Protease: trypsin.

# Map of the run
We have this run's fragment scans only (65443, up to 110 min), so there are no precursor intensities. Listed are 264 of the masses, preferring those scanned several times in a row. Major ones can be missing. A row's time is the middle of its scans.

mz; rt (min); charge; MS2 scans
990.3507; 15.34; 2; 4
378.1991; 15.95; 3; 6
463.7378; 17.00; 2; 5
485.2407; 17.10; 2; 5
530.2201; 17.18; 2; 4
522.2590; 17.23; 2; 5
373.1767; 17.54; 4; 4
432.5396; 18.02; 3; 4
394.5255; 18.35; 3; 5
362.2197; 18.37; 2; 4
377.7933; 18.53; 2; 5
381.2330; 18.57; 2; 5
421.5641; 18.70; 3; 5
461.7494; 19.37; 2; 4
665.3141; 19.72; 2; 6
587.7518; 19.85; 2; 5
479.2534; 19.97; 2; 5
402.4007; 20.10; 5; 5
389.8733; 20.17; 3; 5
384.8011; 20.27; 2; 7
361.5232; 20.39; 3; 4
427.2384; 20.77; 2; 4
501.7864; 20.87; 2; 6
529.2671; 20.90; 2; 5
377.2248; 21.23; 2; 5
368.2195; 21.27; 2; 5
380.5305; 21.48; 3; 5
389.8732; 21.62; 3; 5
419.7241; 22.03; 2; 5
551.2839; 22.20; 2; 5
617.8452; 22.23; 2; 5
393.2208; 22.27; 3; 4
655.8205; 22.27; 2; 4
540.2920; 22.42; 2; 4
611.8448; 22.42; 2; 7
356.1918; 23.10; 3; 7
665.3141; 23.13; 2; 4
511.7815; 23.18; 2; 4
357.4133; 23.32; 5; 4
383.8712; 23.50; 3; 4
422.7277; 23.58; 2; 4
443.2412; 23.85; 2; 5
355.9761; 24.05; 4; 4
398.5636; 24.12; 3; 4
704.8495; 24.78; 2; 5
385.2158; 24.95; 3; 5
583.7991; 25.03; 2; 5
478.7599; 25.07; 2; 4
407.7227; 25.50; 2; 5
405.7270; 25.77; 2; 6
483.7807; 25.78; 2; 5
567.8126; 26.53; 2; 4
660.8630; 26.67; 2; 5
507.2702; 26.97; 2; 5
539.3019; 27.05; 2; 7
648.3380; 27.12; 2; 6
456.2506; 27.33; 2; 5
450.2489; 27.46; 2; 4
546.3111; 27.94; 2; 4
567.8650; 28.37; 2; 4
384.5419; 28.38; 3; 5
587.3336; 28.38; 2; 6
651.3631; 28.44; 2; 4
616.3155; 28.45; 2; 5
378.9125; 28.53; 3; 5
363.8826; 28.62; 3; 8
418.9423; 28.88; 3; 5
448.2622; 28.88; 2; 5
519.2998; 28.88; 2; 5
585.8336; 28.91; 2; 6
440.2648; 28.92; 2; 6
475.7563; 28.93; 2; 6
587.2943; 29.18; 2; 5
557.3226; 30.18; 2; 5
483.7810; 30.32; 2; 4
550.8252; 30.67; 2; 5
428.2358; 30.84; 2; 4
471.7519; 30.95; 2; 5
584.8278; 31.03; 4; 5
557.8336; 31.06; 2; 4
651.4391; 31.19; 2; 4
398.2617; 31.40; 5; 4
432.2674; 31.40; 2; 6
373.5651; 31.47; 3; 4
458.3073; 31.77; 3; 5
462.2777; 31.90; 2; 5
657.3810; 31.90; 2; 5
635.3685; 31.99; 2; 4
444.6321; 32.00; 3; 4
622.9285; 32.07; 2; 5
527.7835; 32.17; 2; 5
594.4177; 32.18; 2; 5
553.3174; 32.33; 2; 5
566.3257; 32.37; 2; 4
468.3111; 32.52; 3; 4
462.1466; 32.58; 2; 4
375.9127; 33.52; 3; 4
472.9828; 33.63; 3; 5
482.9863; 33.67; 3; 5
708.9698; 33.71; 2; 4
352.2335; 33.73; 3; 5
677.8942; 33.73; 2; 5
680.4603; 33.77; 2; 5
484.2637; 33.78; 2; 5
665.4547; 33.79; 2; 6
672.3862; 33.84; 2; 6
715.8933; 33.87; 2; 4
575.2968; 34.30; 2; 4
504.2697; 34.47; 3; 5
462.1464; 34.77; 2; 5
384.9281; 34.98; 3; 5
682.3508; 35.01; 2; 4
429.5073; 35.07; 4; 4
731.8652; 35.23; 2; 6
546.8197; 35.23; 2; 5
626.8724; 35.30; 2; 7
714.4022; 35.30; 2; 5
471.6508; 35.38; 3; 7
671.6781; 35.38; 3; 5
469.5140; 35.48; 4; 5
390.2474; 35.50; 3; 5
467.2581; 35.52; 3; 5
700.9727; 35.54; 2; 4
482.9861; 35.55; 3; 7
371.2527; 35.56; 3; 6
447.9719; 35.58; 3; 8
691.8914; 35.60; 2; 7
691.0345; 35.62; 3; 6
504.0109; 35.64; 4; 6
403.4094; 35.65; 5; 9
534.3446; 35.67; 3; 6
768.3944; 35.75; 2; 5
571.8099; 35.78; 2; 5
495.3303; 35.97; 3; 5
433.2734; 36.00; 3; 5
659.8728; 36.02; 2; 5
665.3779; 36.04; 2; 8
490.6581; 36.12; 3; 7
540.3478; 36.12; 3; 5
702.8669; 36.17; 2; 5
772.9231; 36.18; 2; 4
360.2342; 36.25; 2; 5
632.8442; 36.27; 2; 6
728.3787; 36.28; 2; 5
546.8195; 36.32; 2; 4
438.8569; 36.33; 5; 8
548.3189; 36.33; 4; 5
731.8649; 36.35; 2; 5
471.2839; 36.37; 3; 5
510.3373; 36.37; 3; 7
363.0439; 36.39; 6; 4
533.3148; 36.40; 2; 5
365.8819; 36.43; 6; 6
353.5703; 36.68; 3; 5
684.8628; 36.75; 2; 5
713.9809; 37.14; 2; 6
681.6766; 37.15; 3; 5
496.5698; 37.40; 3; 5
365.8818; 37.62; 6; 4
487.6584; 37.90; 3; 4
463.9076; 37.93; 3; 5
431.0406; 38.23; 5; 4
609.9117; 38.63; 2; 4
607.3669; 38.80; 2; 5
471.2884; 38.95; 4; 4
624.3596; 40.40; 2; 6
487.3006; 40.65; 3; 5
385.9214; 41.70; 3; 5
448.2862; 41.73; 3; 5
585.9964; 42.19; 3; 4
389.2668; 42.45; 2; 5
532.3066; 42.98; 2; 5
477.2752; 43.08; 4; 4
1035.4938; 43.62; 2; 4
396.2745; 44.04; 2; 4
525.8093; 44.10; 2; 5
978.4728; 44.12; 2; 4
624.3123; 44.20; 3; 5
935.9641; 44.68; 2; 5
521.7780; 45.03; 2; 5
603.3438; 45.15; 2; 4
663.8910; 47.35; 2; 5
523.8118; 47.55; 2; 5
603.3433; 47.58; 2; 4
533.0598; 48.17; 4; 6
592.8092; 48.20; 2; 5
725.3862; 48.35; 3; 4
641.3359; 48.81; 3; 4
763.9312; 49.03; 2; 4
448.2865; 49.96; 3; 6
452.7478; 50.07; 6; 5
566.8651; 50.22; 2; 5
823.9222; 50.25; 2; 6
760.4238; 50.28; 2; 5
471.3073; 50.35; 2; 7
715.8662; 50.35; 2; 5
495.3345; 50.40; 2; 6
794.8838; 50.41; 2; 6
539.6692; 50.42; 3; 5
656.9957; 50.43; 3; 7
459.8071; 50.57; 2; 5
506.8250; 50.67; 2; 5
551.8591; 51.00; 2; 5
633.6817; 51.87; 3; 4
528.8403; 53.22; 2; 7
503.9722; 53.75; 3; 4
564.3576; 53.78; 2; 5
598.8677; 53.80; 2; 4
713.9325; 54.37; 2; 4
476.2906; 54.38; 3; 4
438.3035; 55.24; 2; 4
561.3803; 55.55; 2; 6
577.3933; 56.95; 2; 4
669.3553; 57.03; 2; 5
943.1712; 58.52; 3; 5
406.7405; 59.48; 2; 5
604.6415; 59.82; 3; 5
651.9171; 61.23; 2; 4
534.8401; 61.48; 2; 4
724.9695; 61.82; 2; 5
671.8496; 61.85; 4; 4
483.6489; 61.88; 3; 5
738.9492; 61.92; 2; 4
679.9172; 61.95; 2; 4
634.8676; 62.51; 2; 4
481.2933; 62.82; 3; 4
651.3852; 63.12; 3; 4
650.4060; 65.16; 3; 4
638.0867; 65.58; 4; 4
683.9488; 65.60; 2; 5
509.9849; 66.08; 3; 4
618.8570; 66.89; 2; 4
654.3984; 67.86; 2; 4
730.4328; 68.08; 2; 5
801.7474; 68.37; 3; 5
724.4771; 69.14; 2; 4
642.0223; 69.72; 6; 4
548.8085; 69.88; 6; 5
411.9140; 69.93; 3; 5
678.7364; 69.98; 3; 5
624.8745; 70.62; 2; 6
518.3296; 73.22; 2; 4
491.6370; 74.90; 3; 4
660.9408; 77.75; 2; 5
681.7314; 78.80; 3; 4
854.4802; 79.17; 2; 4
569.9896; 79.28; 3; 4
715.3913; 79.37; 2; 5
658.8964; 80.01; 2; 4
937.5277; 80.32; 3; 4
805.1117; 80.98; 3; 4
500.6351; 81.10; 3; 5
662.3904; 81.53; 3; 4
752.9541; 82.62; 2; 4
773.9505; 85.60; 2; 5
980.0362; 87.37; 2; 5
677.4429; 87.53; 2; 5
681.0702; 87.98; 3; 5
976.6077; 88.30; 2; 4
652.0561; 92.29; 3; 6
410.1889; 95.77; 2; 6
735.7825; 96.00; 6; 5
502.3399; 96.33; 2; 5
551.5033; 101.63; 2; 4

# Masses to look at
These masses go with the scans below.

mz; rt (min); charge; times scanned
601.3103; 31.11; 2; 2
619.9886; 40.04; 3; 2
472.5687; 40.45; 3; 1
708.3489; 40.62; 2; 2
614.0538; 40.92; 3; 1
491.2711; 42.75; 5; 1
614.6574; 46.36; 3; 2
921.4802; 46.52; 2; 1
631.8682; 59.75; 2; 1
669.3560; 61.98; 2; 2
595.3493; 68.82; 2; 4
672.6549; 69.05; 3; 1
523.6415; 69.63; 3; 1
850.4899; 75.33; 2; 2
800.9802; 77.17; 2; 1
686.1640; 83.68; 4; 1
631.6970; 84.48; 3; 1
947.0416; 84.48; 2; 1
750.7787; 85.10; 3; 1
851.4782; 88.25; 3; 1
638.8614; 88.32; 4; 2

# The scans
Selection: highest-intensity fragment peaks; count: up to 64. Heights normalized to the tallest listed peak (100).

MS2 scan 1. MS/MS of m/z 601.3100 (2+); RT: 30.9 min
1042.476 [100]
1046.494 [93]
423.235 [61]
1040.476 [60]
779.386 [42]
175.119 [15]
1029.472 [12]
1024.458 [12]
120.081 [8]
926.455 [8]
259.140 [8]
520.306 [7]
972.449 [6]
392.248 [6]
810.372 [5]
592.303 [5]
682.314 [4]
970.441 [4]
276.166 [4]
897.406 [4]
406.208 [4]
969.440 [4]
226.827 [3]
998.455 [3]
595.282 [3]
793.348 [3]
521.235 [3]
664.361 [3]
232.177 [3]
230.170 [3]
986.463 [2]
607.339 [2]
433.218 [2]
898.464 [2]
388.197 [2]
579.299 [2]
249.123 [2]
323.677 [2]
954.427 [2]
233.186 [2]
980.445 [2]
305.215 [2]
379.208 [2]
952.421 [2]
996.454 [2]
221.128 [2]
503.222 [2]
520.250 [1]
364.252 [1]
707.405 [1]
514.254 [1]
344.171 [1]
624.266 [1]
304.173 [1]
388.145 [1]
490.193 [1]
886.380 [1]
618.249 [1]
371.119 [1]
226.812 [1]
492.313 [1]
Interpretation: (tmtpro)-SQSGDFTR
Confidence: almost certain, 99%
Peaks accounted for: 120.081: immonium F, 175.119: y1, 259.140: y2-17, 276.166: y2, 305.215: intact tag, 364.252: a1, 388.145: internal-QSGD, 392.248: b1, 406.208: y3-17, 423.235: y3, 492.313: a2, 520.250: y4-18, 520.306: b2, 521.235: y4-17, 592.303: prec-18(2+), 595.282: y5, 607.339: b3, 664.361: b4, 682.314: y6, 779.386: b5, 793.348: y7-17, 810.372: y7, 898.464: a6, 926.455: b6

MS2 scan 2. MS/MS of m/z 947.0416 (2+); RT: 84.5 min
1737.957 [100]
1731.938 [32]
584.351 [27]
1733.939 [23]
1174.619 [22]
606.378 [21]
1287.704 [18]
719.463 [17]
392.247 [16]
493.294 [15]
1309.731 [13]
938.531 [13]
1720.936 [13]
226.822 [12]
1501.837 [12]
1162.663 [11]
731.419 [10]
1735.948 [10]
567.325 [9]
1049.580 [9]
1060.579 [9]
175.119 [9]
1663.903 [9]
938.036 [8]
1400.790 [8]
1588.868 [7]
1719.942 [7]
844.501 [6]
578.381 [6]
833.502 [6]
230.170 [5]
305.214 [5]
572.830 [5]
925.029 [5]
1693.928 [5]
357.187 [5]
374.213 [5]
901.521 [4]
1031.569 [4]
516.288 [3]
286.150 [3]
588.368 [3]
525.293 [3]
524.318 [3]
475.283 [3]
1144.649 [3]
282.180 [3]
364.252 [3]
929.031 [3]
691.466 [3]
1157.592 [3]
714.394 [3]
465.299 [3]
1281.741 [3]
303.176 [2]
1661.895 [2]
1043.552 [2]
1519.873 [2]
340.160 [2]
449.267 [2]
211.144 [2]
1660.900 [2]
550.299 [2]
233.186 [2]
Interpretation: (tmtpro)-STLINDTLFPIAQR
Confidence: almost certain, 99%
Peaks accounted for: 175.119: y1, 211.144: internal-PI, 282.180: internal-PIA, 286.150: y2-17, 303.176: y2, 305.214: intact tag, 357.187: y3-17, 364.252: a1, 374.213: y3, 392.247: b1, 465.299: a2, 475.283: b2-18, 493.294: b2, 567.325: y5-17, 578.381: a3, 584.351: y5, 588.368: b3-18, 606.378: b3, 691.466: a4, 714.394: y6-17, 719.463: b4, 731.419: y6, 833.502: b5, 844.501: y7, 938.036: prec-18(2+), 938.531: prec-17(2+), 1031.569: b7-18, 1043.552: y9-17, 1049.580: b7, 1060.579: y9, 1144.649: b8-18, 1157.592: y10-17, 1162.663: b8, 1174.619: y10, 1281.741: a9, 1287.704: y11, 1309.731: b9, 1400.790: y12, 1501.837: y13, 1519.873: b11

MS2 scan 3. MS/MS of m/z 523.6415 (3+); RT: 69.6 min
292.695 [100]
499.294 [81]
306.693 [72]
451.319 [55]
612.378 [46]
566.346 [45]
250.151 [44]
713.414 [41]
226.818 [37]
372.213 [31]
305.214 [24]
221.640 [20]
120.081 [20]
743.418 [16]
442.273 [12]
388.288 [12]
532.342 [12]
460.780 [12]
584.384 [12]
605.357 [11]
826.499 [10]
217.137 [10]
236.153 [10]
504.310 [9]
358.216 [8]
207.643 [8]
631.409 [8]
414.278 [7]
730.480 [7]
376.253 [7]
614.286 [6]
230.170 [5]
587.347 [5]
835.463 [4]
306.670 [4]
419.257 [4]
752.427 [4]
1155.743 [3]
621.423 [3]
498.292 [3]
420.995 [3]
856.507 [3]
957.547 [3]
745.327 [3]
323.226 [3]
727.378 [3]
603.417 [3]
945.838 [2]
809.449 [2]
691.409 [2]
Interpretation: (tmtpro)-HGIMLFDK(tmtpro)
Confidence: almost certain, 99%
Peaks accounted for: 120.081: immonium F, 221.640: b1(2+), 250.151: b2(2+), 305.214: intact tag, 306.693: b3(2+), 358.216: internal-IML, 372.213: b4(2+), 414.278: a1, 442.273: b1, 451.319: y1, 499.294: b2, 566.346: y2, 584.384: a3, 612.378: b3, 713.414: y3, 743.418: b4, 826.499: y4, 856.507: b5, 957.547: y5

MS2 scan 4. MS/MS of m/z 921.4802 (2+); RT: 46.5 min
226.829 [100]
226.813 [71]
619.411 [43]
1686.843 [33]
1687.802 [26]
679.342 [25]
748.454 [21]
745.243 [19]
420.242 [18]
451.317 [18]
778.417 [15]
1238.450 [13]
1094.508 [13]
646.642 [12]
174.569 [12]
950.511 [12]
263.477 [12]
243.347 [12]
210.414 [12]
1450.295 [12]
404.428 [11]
Interpretation: (tmtpro)-DAGMVNSDEPAK(tmtpro)
Confidence: almost certain, 99%
Peaks accounted for: 420.242: b1, 451.317: y1, 619.411: y3, 679.342: b4, 748.454: y4, 778.417: b5, 950.511: y6, 1094.508: b8

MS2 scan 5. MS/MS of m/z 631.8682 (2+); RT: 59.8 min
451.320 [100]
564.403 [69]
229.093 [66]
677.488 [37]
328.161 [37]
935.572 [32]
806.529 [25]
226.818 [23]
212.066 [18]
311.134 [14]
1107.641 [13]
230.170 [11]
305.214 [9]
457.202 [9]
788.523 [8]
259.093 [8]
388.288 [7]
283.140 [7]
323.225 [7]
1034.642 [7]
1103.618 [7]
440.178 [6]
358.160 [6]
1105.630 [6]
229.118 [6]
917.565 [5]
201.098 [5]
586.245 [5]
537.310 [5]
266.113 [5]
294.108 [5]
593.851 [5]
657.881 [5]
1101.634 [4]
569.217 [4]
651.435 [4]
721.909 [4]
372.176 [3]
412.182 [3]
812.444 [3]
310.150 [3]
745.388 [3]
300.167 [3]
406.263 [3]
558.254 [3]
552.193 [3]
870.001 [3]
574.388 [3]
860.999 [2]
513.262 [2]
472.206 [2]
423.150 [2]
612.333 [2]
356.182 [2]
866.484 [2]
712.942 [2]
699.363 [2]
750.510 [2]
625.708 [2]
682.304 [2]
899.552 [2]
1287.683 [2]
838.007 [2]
Interpretation: NNVEELLK(tmtpro)
Confidence: more likely than not, 70%
Next best: NNVEELIK(tmtpro) (less likely, 25%)
Peaks accounted for (top candidate): 201.098: a2, 212.066: b2-17, 229.093: b2, 229.118: internal-VE, 259.093: internal-EE, 300.167: a3, 305.214: intact tag, 310.150: b3-18, 311.134: b3-17, 328.161: b3, 358.160: internal-VEE, 372.176: internal-EEL, 440.178: b4-17, 451.320: y1, 457.202: b4, 472.206: internal-NVEE, 558.254: a5, 564.403: y2, 569.217: b5-17, 586.245: b5, 677.488: y3, 682.304: b6-17, 788.523: y4-18, 806.529: y4, 917.565: y5-18, 935.572: y5, 1034.642: y6

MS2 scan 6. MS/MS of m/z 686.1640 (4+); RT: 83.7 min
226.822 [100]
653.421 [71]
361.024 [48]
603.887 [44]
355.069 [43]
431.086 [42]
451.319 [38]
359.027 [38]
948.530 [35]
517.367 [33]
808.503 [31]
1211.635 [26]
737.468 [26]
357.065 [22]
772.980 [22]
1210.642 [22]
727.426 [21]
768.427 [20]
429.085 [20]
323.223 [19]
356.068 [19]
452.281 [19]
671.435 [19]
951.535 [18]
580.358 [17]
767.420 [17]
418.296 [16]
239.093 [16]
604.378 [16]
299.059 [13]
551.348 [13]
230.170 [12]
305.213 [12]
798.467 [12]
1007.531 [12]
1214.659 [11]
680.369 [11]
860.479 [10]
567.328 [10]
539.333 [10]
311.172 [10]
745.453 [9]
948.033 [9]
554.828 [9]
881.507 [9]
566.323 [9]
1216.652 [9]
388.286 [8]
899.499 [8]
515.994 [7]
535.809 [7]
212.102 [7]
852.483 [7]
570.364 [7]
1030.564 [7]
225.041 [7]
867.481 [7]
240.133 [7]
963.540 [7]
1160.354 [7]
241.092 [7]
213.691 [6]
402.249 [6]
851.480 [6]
Interpretation: (tmtpro)-K(tmtpro)LNIEVPAAAVQTAFQ(deam)K(tmtpro)
Confidence: almost certain, 99%
Peaks accounted for: 240.133: internal-PAA, 305.213: intact tag, 311.172: internal-PAAA, 451.319: y1, 554.828: y7-18(2+), 580.358: y2, 603.887: b5(2+), 653.421: b6(2+), 727.426: y3, 737.468: b8(2+), 768.427: y12(2+), 772.980: b9(2+), 798.467: y4, 808.503: b10(2+), 881.507: y5-18, 899.499: y5

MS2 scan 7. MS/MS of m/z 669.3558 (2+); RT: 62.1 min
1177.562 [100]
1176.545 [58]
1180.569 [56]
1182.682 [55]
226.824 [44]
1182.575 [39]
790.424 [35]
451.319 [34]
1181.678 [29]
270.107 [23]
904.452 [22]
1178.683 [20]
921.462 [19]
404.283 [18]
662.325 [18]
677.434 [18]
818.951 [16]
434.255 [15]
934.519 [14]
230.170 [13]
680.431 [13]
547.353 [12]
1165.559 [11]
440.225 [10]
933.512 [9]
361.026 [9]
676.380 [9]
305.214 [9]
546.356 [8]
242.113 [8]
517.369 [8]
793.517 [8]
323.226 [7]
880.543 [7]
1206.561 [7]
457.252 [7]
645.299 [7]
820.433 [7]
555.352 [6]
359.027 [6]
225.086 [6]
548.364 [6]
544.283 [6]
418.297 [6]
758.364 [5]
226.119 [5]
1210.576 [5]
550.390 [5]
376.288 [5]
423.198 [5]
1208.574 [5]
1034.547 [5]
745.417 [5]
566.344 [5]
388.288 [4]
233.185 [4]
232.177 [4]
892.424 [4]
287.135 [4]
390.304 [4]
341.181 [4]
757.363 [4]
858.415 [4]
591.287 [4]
Interpretation: (tmtpro)-ELENMIER
Confidence: highly likely, 90%
Peaks accounted for: 287.135: y2-17, 305.214: intact tag, 434.255: b1, 645.299: y5-17, 662.325: y5, 676.380: b3, 790.424: b4, 904.452: y7, 921.462: b5, 1034.547: b6
Probable co-eluting peptide: (tmtpro)-VIYLSPQGR [z=2] - 457.252: y4, 544.283: y5, 680.431: b3, 820.433: y7, 880.543: b5, 933.512: y8

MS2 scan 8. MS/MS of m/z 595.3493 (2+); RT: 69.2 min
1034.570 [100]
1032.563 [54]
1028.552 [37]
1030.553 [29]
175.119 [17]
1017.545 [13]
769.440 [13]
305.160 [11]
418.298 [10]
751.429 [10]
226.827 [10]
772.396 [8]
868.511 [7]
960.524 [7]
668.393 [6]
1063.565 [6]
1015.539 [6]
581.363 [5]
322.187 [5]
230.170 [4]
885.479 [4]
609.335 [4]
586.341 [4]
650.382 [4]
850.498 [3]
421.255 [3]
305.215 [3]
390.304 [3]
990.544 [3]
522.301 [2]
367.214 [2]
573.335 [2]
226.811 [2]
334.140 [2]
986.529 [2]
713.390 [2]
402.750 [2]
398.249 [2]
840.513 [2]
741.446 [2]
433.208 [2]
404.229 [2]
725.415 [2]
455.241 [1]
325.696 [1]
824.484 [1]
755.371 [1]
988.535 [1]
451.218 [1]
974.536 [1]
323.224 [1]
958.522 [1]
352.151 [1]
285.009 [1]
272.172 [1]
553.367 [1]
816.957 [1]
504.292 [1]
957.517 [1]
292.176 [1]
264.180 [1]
Interpretation: (tmtpro)-LYSTVFR
Confidence: almost certain, 99%
Peaks accounted for: 175.119: y1, 305.160: y2-17, 305.215: intact tag, 322.187: y2, 334.140: internal-YST-18, 352.151: internal-YST, 390.304: a1, 404.229: y3-17, 418.298: b1, 421.255: y3, 451.218: internal-YSTV, 504.292: y4-18, 522.301: y4, 553.367: a2, 581.363: b2, 586.341: prec-18(2+), 609.335: y5, 650.382: b3-18, 668.393: b3, 741.446: a4, 751.429: b4-18, 755.371: y6-17, 769.440: b4, 772.396: y6, 840.513: a5, 850.498: b5-18, 868.511: b5

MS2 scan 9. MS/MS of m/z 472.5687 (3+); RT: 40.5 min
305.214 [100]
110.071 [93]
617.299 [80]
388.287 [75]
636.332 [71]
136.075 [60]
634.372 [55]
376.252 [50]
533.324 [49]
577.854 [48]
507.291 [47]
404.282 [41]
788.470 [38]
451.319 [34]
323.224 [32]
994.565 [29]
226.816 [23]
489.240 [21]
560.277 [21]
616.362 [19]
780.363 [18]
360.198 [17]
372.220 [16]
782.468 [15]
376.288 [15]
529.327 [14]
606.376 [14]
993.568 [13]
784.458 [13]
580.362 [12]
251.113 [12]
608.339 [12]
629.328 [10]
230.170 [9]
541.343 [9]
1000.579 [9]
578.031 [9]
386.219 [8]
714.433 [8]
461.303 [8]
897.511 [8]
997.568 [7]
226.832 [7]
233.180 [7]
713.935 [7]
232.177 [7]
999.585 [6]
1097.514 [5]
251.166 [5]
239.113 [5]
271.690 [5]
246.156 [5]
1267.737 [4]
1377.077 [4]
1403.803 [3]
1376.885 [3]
Interpretation: (tmtpro)-AMEYGAENAR
Confidence: almost certain, 99%
Peaks accounted for: 136.075: immonium Y, 246.156: y2, 305.214: intact tag, 360.198: y3, 376.252: b1, 489.240: y4, 507.291: b2, 560.277: y5, 608.339: a3, 617.299: y6, 636.332: b3, 780.363: y7

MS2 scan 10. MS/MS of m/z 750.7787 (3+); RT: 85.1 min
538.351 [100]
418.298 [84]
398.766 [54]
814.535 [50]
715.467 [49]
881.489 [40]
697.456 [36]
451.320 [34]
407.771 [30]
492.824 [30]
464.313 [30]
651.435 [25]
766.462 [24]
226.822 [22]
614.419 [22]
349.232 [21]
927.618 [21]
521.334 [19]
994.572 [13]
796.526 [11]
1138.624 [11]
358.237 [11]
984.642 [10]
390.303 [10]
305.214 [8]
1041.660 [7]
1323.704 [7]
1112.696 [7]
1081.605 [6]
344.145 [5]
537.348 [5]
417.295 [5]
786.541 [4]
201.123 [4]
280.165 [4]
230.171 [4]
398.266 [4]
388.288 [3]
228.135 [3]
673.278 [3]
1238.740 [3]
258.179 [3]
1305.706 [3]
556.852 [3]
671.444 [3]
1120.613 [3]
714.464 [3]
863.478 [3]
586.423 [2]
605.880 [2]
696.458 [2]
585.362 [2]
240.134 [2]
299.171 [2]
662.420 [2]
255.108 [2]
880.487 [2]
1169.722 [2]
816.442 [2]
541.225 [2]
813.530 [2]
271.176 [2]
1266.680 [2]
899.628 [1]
Interpretation: (tmtpro)-IPVTVLGGAGSLDDISK(tmtpro)
Confidence: almost certain, 99%
Peaks accounted for: 201.123: internal-VT, 228.135: internal-LGG, 299.171: internal-LGGA, 305.214: intact tag, 344.145: internal-LDD, 390.303: a1, 418.298: b1, 451.320: y1, 538.351: y2, 586.423: a3, 614.419: b3, 651.435: y3, 697.456: b4-18, 715.467: b4, 766.462: y4, 786.541: a5, 796.526: b5-18, 814.535: b5, 863.478: y5-18, 881.489: y5, 899.628: a6, 927.618: b6, 984.642: b7, 994.572: y6, 1041.660: b8, 1081.605: y7, 1112.696: b9, 1120.613: y8-18, 1138.624: y8, 1169.722: b10, 1238.740: b11-18, 1266.680: y10, 1305.706: y11-18, 1323.704: y11

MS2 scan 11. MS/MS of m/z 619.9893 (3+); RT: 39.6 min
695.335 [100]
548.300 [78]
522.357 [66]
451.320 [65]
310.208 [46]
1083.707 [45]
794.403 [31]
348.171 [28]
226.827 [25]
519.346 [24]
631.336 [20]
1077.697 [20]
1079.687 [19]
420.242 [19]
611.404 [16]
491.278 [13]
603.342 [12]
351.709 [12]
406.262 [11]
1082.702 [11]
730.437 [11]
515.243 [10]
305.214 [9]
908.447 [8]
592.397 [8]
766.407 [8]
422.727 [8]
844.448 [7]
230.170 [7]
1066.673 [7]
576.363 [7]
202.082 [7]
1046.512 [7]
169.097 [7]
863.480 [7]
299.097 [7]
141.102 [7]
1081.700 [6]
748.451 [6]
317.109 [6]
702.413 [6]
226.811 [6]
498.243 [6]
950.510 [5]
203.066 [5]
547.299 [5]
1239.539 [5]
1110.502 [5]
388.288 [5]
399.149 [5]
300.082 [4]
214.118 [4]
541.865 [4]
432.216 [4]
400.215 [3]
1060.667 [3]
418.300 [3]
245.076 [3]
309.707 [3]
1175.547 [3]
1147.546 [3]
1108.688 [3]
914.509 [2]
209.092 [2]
Against scan 4, this peptide measures about 16.00 Da heavier. Shared peaks include that scan's b1, y1, y4 and y6. Moved by the same mass: that scan's b4 to 695.335, b5 to 794.403, b8 to 1110.502.
Interpretation: (tmtpro)-DAGM(ox)VNSDEPAK(tmtpro)
Confidence: almost certain, 99%
Peaks accounted for: 141.102: internal-PA-28, 169.097: internal-PA, 202.082: internal-NS, 203.066: internal-SD, 214.118: internal-VN, 245.076: internal-DE, 299.097: internal-NSD-18, 305.214: intact tag, 310.208: y3(2+), 317.109: internal-NSD, 420.242: b1, 451.320: y1, 491.278: b2, 522.357: y2, 548.300: b3, 631.336: b4-64, 695.335: b4, 730.437: y4-18, 748.451: y4, 766.407: a5, 794.403: b5, 844.448: b6-64, 863.480: y5, 908.447: b6, 950.510: y6, 1046.512: b8-64, 1110.502: b8, 1175.547: b9-64, 1239.539: b9

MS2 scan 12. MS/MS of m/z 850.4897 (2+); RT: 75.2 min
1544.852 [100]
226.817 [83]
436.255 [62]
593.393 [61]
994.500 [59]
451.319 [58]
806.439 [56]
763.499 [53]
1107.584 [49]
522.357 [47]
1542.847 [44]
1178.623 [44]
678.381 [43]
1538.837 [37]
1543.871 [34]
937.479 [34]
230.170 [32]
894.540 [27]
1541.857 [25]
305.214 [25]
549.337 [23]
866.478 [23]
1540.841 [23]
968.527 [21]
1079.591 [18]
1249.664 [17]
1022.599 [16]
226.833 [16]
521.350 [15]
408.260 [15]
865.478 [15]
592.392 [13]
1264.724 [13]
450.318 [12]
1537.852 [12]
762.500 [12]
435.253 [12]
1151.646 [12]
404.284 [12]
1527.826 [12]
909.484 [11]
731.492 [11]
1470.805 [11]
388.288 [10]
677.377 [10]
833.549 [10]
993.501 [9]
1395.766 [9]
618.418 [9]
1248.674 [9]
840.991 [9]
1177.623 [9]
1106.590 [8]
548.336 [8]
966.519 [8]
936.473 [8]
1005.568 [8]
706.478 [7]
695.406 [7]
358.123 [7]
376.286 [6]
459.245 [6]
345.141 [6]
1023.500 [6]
Interpretation: (tmtpro)-MLEQMGIAAK(tmtpro)
Confidence: almost certain, 99%
Peaks accounted for: 305.214: intact tag, 408.260: a1, 436.255: b1, 451.319: y1, 522.357: y2, 549.337: b2, 593.393: y3, 678.381: b3, 706.478: y4, 763.499: y5, 806.439: b4, 894.540: y6, 909.484: a5, 937.479: b5, 994.500: b6, 1005.568: y7-17, 1022.599: y7, 1079.591: a7, 1107.584: b7, 1151.646: y8, 1178.623: b8, 1249.664: b9, 1264.724: y9

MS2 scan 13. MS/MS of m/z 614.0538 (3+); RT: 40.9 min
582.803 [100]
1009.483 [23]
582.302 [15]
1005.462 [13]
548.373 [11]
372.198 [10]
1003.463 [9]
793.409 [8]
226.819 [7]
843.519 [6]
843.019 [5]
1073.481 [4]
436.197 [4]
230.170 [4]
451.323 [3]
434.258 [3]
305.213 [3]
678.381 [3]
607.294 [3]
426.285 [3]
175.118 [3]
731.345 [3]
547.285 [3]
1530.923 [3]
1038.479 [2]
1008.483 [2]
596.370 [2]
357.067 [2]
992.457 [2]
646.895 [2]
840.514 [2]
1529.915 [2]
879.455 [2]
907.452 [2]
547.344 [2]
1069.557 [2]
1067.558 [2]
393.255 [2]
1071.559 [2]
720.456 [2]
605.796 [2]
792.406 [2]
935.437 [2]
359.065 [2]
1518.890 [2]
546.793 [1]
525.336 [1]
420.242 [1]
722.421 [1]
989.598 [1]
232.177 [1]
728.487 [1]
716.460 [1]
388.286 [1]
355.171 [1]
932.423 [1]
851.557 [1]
Interpretation: (tmtpro)-K(tmtpro)NPTAATPK(tmtpro)
Confidence: highly likely, 90%
Peaks accounted for: 305.213: intact tag, 426.285: b2(2+), 451.323: y1, 525.336: b4(2+), 548.373: y2, 596.370: b6(2+), 646.895: b7(2+), 720.456: y4, 851.557: b2, 989.598: y7
Probable co-eluting peptide: (tmtpro)-ELMDNM(ox)R [z=2] - 175.118: y1, 436.197: y3, 547.344: b2, 678.381: b3, 793.409: b4, 907.452: b5

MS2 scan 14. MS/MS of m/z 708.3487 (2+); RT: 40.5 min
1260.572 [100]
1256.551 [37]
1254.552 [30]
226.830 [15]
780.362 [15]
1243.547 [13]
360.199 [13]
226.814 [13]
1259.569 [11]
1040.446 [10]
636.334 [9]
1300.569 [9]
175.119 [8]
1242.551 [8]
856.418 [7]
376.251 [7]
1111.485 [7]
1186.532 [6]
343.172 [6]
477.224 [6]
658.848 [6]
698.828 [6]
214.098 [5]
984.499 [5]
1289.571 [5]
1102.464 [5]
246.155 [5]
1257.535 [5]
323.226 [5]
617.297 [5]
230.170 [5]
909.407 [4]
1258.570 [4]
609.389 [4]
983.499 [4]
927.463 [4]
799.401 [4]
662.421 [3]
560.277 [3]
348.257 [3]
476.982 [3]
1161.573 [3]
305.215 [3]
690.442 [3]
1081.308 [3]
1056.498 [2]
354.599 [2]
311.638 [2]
Same neutral mass as scan 9, in a different charge state and at about the same time. Shared peaks include scan 9's b1, b3, y2, y3, y5, y6 and y7.
Interpretation: (tmtpro)-AMEYGAENAR
Confidence: almost certain, 99%
Peaks accounted for: 175.119: y1, 246.155: y2, 305.215: intact tag, 343.172: y3-17, 348.257: a1, 360.199: y3, 376.251: b1, 560.277: y5, 617.297: y6, 636.334: b3, 780.362: y7, 799.401: b4, 856.418: b5, 909.407: y8, 927.463: b6, 1040.446: y9, 1056.498: b7

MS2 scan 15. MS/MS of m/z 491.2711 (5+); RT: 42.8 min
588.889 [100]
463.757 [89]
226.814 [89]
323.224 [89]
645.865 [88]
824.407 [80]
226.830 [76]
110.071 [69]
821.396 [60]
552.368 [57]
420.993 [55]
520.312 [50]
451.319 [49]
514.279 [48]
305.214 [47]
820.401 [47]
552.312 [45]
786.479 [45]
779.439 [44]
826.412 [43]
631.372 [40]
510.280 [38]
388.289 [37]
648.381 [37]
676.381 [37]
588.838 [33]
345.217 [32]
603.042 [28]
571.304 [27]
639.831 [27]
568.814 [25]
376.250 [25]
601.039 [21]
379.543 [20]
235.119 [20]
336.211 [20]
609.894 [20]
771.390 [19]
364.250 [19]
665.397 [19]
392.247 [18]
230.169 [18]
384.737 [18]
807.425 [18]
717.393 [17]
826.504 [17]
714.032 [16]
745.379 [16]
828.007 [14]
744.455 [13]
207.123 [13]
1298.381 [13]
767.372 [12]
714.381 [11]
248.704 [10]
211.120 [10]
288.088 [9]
Interpretation: none found

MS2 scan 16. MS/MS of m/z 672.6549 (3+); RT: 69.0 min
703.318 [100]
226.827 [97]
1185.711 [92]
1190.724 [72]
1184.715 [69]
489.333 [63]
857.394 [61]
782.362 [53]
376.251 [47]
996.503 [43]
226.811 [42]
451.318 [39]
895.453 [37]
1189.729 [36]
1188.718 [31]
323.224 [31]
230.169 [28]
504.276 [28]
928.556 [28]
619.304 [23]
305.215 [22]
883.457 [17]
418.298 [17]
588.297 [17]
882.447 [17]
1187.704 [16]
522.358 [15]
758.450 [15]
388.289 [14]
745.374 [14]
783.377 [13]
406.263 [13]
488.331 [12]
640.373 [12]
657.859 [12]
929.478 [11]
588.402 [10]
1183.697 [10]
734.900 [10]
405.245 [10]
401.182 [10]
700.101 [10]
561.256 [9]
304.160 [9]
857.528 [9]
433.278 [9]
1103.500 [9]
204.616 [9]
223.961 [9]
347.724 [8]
Interpretation: (tmtpro)-D(-h2o)GEDPGYTLYDLSER
Confidence: about even, 55%
Next best: (tmtpro)-DGE(-h2o)DPGYTLYDLSER (less likely, 30%); something unlisted (less likely, 15%)
Peaks accounted for (top candidate): 304.160: y2, 305.215: intact tag, 504.276: y4, 588.297: b3, 619.304: y5, 703.318: b4, 782.362: y6, 857.394: b6, 895.453: y7, 996.503: y8, 1103.500: b8-18

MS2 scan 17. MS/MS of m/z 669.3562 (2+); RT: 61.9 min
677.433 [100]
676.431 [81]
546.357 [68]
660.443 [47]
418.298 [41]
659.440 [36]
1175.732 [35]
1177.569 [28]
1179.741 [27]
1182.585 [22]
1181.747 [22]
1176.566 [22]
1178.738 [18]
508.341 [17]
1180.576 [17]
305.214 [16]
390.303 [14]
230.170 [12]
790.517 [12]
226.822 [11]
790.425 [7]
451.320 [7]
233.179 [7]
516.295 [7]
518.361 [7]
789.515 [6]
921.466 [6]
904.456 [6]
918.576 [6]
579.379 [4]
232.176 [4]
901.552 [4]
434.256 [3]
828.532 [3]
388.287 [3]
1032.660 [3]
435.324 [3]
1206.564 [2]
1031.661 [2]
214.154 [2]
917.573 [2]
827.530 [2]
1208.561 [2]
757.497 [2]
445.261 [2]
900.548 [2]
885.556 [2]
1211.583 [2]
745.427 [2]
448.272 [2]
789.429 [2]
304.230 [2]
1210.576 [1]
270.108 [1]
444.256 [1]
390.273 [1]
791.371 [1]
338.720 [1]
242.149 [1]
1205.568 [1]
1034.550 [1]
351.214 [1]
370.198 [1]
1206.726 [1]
The same precursor as scan 7 and at about the same time. The peaks in common include that scan's b1, b4, b5, b6 and y7.
Interpretation: (tmtpro)-ELENMIER
Confidence: highly likely, 90%
Peaks accounted for: 305.214: intact tag, 434.256: b1, 790.425: b4, 791.371: y6, 904.456: y7, 921.466: b5, 1034.550: b6
Probable co-eluting peptide: (tmtpro)-LQIPAGK(tmtpro) [z=2] - 451.320: y1, 508.341: y2, 546.357: b2, 579.379: y3, 659.440: b3, 676.431: y4, 789.515: y5, 827.530: b5, 917.573: y6

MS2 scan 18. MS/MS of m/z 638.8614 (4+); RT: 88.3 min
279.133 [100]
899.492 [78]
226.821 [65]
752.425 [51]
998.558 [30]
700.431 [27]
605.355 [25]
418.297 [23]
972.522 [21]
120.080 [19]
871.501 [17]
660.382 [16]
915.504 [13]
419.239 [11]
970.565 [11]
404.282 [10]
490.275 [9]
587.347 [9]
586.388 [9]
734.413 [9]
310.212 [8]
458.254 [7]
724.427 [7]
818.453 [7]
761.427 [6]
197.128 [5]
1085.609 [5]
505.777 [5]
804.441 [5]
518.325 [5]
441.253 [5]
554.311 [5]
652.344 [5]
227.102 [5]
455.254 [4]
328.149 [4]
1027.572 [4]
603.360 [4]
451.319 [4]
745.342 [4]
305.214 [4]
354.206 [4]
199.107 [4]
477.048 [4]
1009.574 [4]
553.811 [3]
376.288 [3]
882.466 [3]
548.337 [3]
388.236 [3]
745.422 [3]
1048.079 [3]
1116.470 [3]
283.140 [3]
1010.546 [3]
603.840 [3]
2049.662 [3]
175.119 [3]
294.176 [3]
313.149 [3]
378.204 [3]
Interpretation: (tmtpro)-LPANPETPVIMIGPGTGIAPFR
Confidence: almost certain, 99%
Peaks accounted for: 120.080: immonium F, 175.119: y1, 283.140: internal-PAN, 305.214: intact tag, 310.212: internal-PVI, 313.149: internal-GPGT, 328.149: internal-PET, 418.297: b1, 419.239: y3, 441.253: internal-PVIM, 458.254: y9(2+), 490.275: y4, 586.388: b3, 603.360: y5, 660.382: y6, 700.431: b4, 761.427: y7, 818.453: y8, 915.504: y9, 972.522: y10, 1010.546: b7-17, 1027.572: b7, 1085.609: y11

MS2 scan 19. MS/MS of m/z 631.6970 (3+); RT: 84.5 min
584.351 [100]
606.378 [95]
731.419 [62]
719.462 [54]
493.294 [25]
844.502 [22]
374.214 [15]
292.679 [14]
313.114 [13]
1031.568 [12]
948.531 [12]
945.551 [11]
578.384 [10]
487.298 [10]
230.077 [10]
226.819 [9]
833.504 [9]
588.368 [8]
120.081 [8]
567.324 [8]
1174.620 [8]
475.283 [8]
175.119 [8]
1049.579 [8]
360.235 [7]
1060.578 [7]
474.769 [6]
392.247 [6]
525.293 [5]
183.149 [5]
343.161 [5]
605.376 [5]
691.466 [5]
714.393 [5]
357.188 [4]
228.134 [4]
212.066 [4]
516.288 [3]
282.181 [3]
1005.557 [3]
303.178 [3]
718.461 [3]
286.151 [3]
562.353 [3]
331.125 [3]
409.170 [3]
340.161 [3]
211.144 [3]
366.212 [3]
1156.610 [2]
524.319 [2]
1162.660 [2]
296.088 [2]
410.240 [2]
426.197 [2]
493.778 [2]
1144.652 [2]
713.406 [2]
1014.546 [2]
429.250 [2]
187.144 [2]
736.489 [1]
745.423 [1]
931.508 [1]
Same neutral mass as scan 2, at another charge and at about the same time. Recurring here: scan 2's y1, y2, y3, y5, y6, y7, y9 and y10.
Interpretation: (tmtpro)-STLINDTLFPIAQR
Confidence: almost certain, 99%
Peaks accounted for: 120.081: immonium F, 175.119: y1, 183.149: internal-PI-28, 211.144: internal-PI, 228.134: internal-IN, 230.077: internal-ND, 282.181: internal-PIA, 286.151: y2-17, 292.679: y5(2+), 303.178: y2, 313.114: internal-NDT-18, 331.125: internal-NDT, 343.161: internal-IND, 357.188: y3-17, 366.212: y6(2+), 374.214: y3, 392.247: b1, 410.240: internal-PIAQ, 429.250: internal-FPIA, 475.283: b2-18, 487.298: y4, 493.294: b2, 567.324: y5-17, 578.384: a3, 584.351: y5, 588.368: b3-18, 606.378: b3, 691.466: a4, 714.393: y6-17, 719.462: b4, 731.419: y6, 833.504: b5, 844.502: y7, 931.508: b6-17, 945.551: y8, 948.531: b6, 1031.568: b7-18, 1049.579: b7, 1060.578: y9, 1144.652: b8-18, 1156.610: y10-18, 1162.660: b8, 1174.620: y10

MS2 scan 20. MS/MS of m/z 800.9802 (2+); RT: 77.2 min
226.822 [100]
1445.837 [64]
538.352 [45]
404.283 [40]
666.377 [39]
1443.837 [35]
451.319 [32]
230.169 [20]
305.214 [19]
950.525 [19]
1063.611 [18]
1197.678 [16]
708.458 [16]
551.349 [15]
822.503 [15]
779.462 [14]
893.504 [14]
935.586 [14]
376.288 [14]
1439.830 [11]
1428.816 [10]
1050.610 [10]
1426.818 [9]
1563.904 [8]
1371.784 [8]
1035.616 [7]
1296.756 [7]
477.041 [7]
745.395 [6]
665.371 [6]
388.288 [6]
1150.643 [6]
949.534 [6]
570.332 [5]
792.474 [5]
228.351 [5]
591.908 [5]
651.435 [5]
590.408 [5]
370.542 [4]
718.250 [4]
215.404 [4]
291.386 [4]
Interpretation: (tmtpro)-VFDLNGISK(tmtpro)
Confidence: almost certain, 99%
Peaks accounted for: 305.214: intact tag, 376.288: a1, 404.283: b1, 451.319: y1, 538.352: y2, 551.349: b2, 651.435: y3, 666.377: b3, 708.458: y4, 779.462: b4, 792.474: prec-17(2+), 822.503: y5, 893.504: b5, 935.586: y6, 950.525: b6, 1035.616: a7, 1050.610: y7, 1063.611: b7, 1150.643: b8, 1197.678: y8

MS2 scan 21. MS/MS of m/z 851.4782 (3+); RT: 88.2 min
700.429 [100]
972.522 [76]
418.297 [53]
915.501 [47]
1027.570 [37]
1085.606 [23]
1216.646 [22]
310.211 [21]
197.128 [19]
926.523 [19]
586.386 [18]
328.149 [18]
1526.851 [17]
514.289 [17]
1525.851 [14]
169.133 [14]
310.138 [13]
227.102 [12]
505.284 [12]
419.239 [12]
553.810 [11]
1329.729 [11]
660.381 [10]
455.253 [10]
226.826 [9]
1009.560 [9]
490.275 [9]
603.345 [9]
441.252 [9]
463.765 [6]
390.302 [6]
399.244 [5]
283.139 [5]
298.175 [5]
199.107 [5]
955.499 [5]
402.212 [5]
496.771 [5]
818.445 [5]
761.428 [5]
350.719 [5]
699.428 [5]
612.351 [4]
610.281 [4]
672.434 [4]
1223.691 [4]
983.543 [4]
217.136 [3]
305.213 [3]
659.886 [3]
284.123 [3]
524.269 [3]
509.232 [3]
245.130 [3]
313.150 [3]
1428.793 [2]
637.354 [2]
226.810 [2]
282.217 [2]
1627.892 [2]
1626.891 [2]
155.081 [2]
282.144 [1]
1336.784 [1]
The same neutral mass as scan 18, in a different charge state and at about the same time. Shared peaks include scan 18's y3, y4, y6, y7, y8, y9, y10 and y11.
Interpretation: (tmtpro)-LPANPETPVIMIGPGTGIAPFR
Confidence: almost certain, 99%
Peaks accounted for: 155.081: internal-GP, 169.133: internal-PV-28, 197.128: internal-PV, 199.107: internal-TP, 217.136: internal-IM-28, 227.102: internal-PE, 245.130: internal-IM, 283.139: internal-PAN, 298.175: internal-TPV, 305.213: intact tag, 310.138: internal-PET-18, 310.211: internal-PVI, 313.150: internal-GPGT, 328.149: internal-PET, 390.302: a1, 402.212: y3-17, 418.297: b1, 419.239: y3, 441.252: internal-PVIM, 490.275: y4, 509.232: internal-PANPE, 524.269: internal-PETPV, 586.386: b3, 610.281: internal-PANPET, 637.354: internal-PETPVI, 660.381: y6, 672.434: a4, 700.429: b4, 761.428: y7, 818.445: y8, 915.501: y9, 926.523: b6, 955.499: y10-17, 972.522: y10, 1009.560: b7-18, 1027.570: b7, 1085.606: y11, 1216.646: y12, 1223.691: b9, 1329.729: y13, 1336.784: b10, 1428.793: y14, 1525.851: y15, 1526.851: y15+i, 1626.891: y16, 1627.892: y16+i

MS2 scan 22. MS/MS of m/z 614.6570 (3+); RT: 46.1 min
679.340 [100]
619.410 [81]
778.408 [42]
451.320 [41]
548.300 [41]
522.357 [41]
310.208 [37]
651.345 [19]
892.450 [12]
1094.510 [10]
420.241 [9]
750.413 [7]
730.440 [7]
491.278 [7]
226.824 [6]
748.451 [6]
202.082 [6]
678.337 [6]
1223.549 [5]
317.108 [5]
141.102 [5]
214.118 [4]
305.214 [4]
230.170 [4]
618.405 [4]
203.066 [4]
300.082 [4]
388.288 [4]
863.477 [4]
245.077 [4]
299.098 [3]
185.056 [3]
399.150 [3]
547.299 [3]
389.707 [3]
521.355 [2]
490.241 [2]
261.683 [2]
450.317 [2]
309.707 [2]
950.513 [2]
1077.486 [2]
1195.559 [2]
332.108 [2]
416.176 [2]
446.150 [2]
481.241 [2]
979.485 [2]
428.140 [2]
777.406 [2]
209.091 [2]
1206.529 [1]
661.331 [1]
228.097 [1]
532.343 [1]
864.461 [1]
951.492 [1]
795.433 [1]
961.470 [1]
Same neutral mass as scan 4, in a different charge state and at about the same time. Shared peaks include that scan's b1, b4, b5, b8, y1, y3, y4 and y6.
Interpretation: (tmtpro)-DAGMVNSDEPAK(tmtpro)
Confidence: almost certain, 99%
Peaks accounted for: 185.056: internal-SD-18, 202.082: internal-NS, 203.066: internal-SD, 214.118: internal-VN, 245.077: internal-DE, 261.683: y2(2+), 299.098: internal-NSD-18, 305.214: intact tag, 310.208: y3(2+), 317.108: internal-NSD, 332.108: internal-SDE, 416.176: internal-VNSD, 420.241: b1, 446.150: internal-NSDE, 451.320: y1, 491.278: b2, 522.357: y2, 548.300: b3, 619.410: y3, 651.345: a4, 661.331: b4-18, 679.340: b4, 730.440: y4-18, 748.451: y4, 750.413: a5, 778.408: b5, 863.477: y5, 864.461: a6, 892.450: b6, 950.513: y6, 951.492: a7, 961.470: b7-18, 979.485: b7, 1077.486: b8-17, 1094.510: b8, 1195.559: a9, 1206.529: b9-17, 1223.549: b9

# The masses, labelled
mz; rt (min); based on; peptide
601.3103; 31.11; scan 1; (tmtpro)-SQSGDFTR
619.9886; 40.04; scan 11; (tmtpro)-DAGM(ox)VNSDEPAK(tmtpro)
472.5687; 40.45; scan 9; (tmtpro)-AMEYGAENAR
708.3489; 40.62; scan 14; (tmtpro)-AMEYGAENAR
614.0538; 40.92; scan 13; (tmtpro)-K(tmtpro)NPTAATPK(tmtpro)
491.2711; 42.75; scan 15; unknown
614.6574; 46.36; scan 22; (tmtpro)-DAGMVNSDEPAK(tmtpro)
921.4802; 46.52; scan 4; (tmtpro)-DAGMVNSDEPAK(tmtpro)
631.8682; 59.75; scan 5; NNVEELLK(tmtpro) (I or L uncertain)
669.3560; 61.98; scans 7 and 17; (tmtpro)-ELENMIER
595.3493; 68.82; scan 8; (tmtpro)-LYSTVFR
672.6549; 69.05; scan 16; (tmtpro)-D(-h2o)GEDPGYTLYDLSER (site uncertain)
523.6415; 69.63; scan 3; (tmtpro)-HGIMLFDK(tmtpro)
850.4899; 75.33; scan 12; (tmtpro)-MLEQMGIAAK(tmtpro)
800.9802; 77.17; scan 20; (tmtpro)-VFDLNGISK(tmtpro)
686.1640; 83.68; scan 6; (tmtpro)-K(tmtpro)LNIEVPAAAVQTAFQ(deam)K(tmtpro)
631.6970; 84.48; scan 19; (tmtpro)-STLINDTLFPIAQR
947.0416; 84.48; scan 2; (tmtpro)-STLINDTLFPIAQR
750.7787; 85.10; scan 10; (tmtpro)-IPVTVLGGAGSLDDISK(tmtpro)
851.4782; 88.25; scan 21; (tmtpro)-LPANPETPVIMIGPGTGIAPFR
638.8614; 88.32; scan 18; (tmtpro)-LPANPETPVIMIGPGTGIAPFR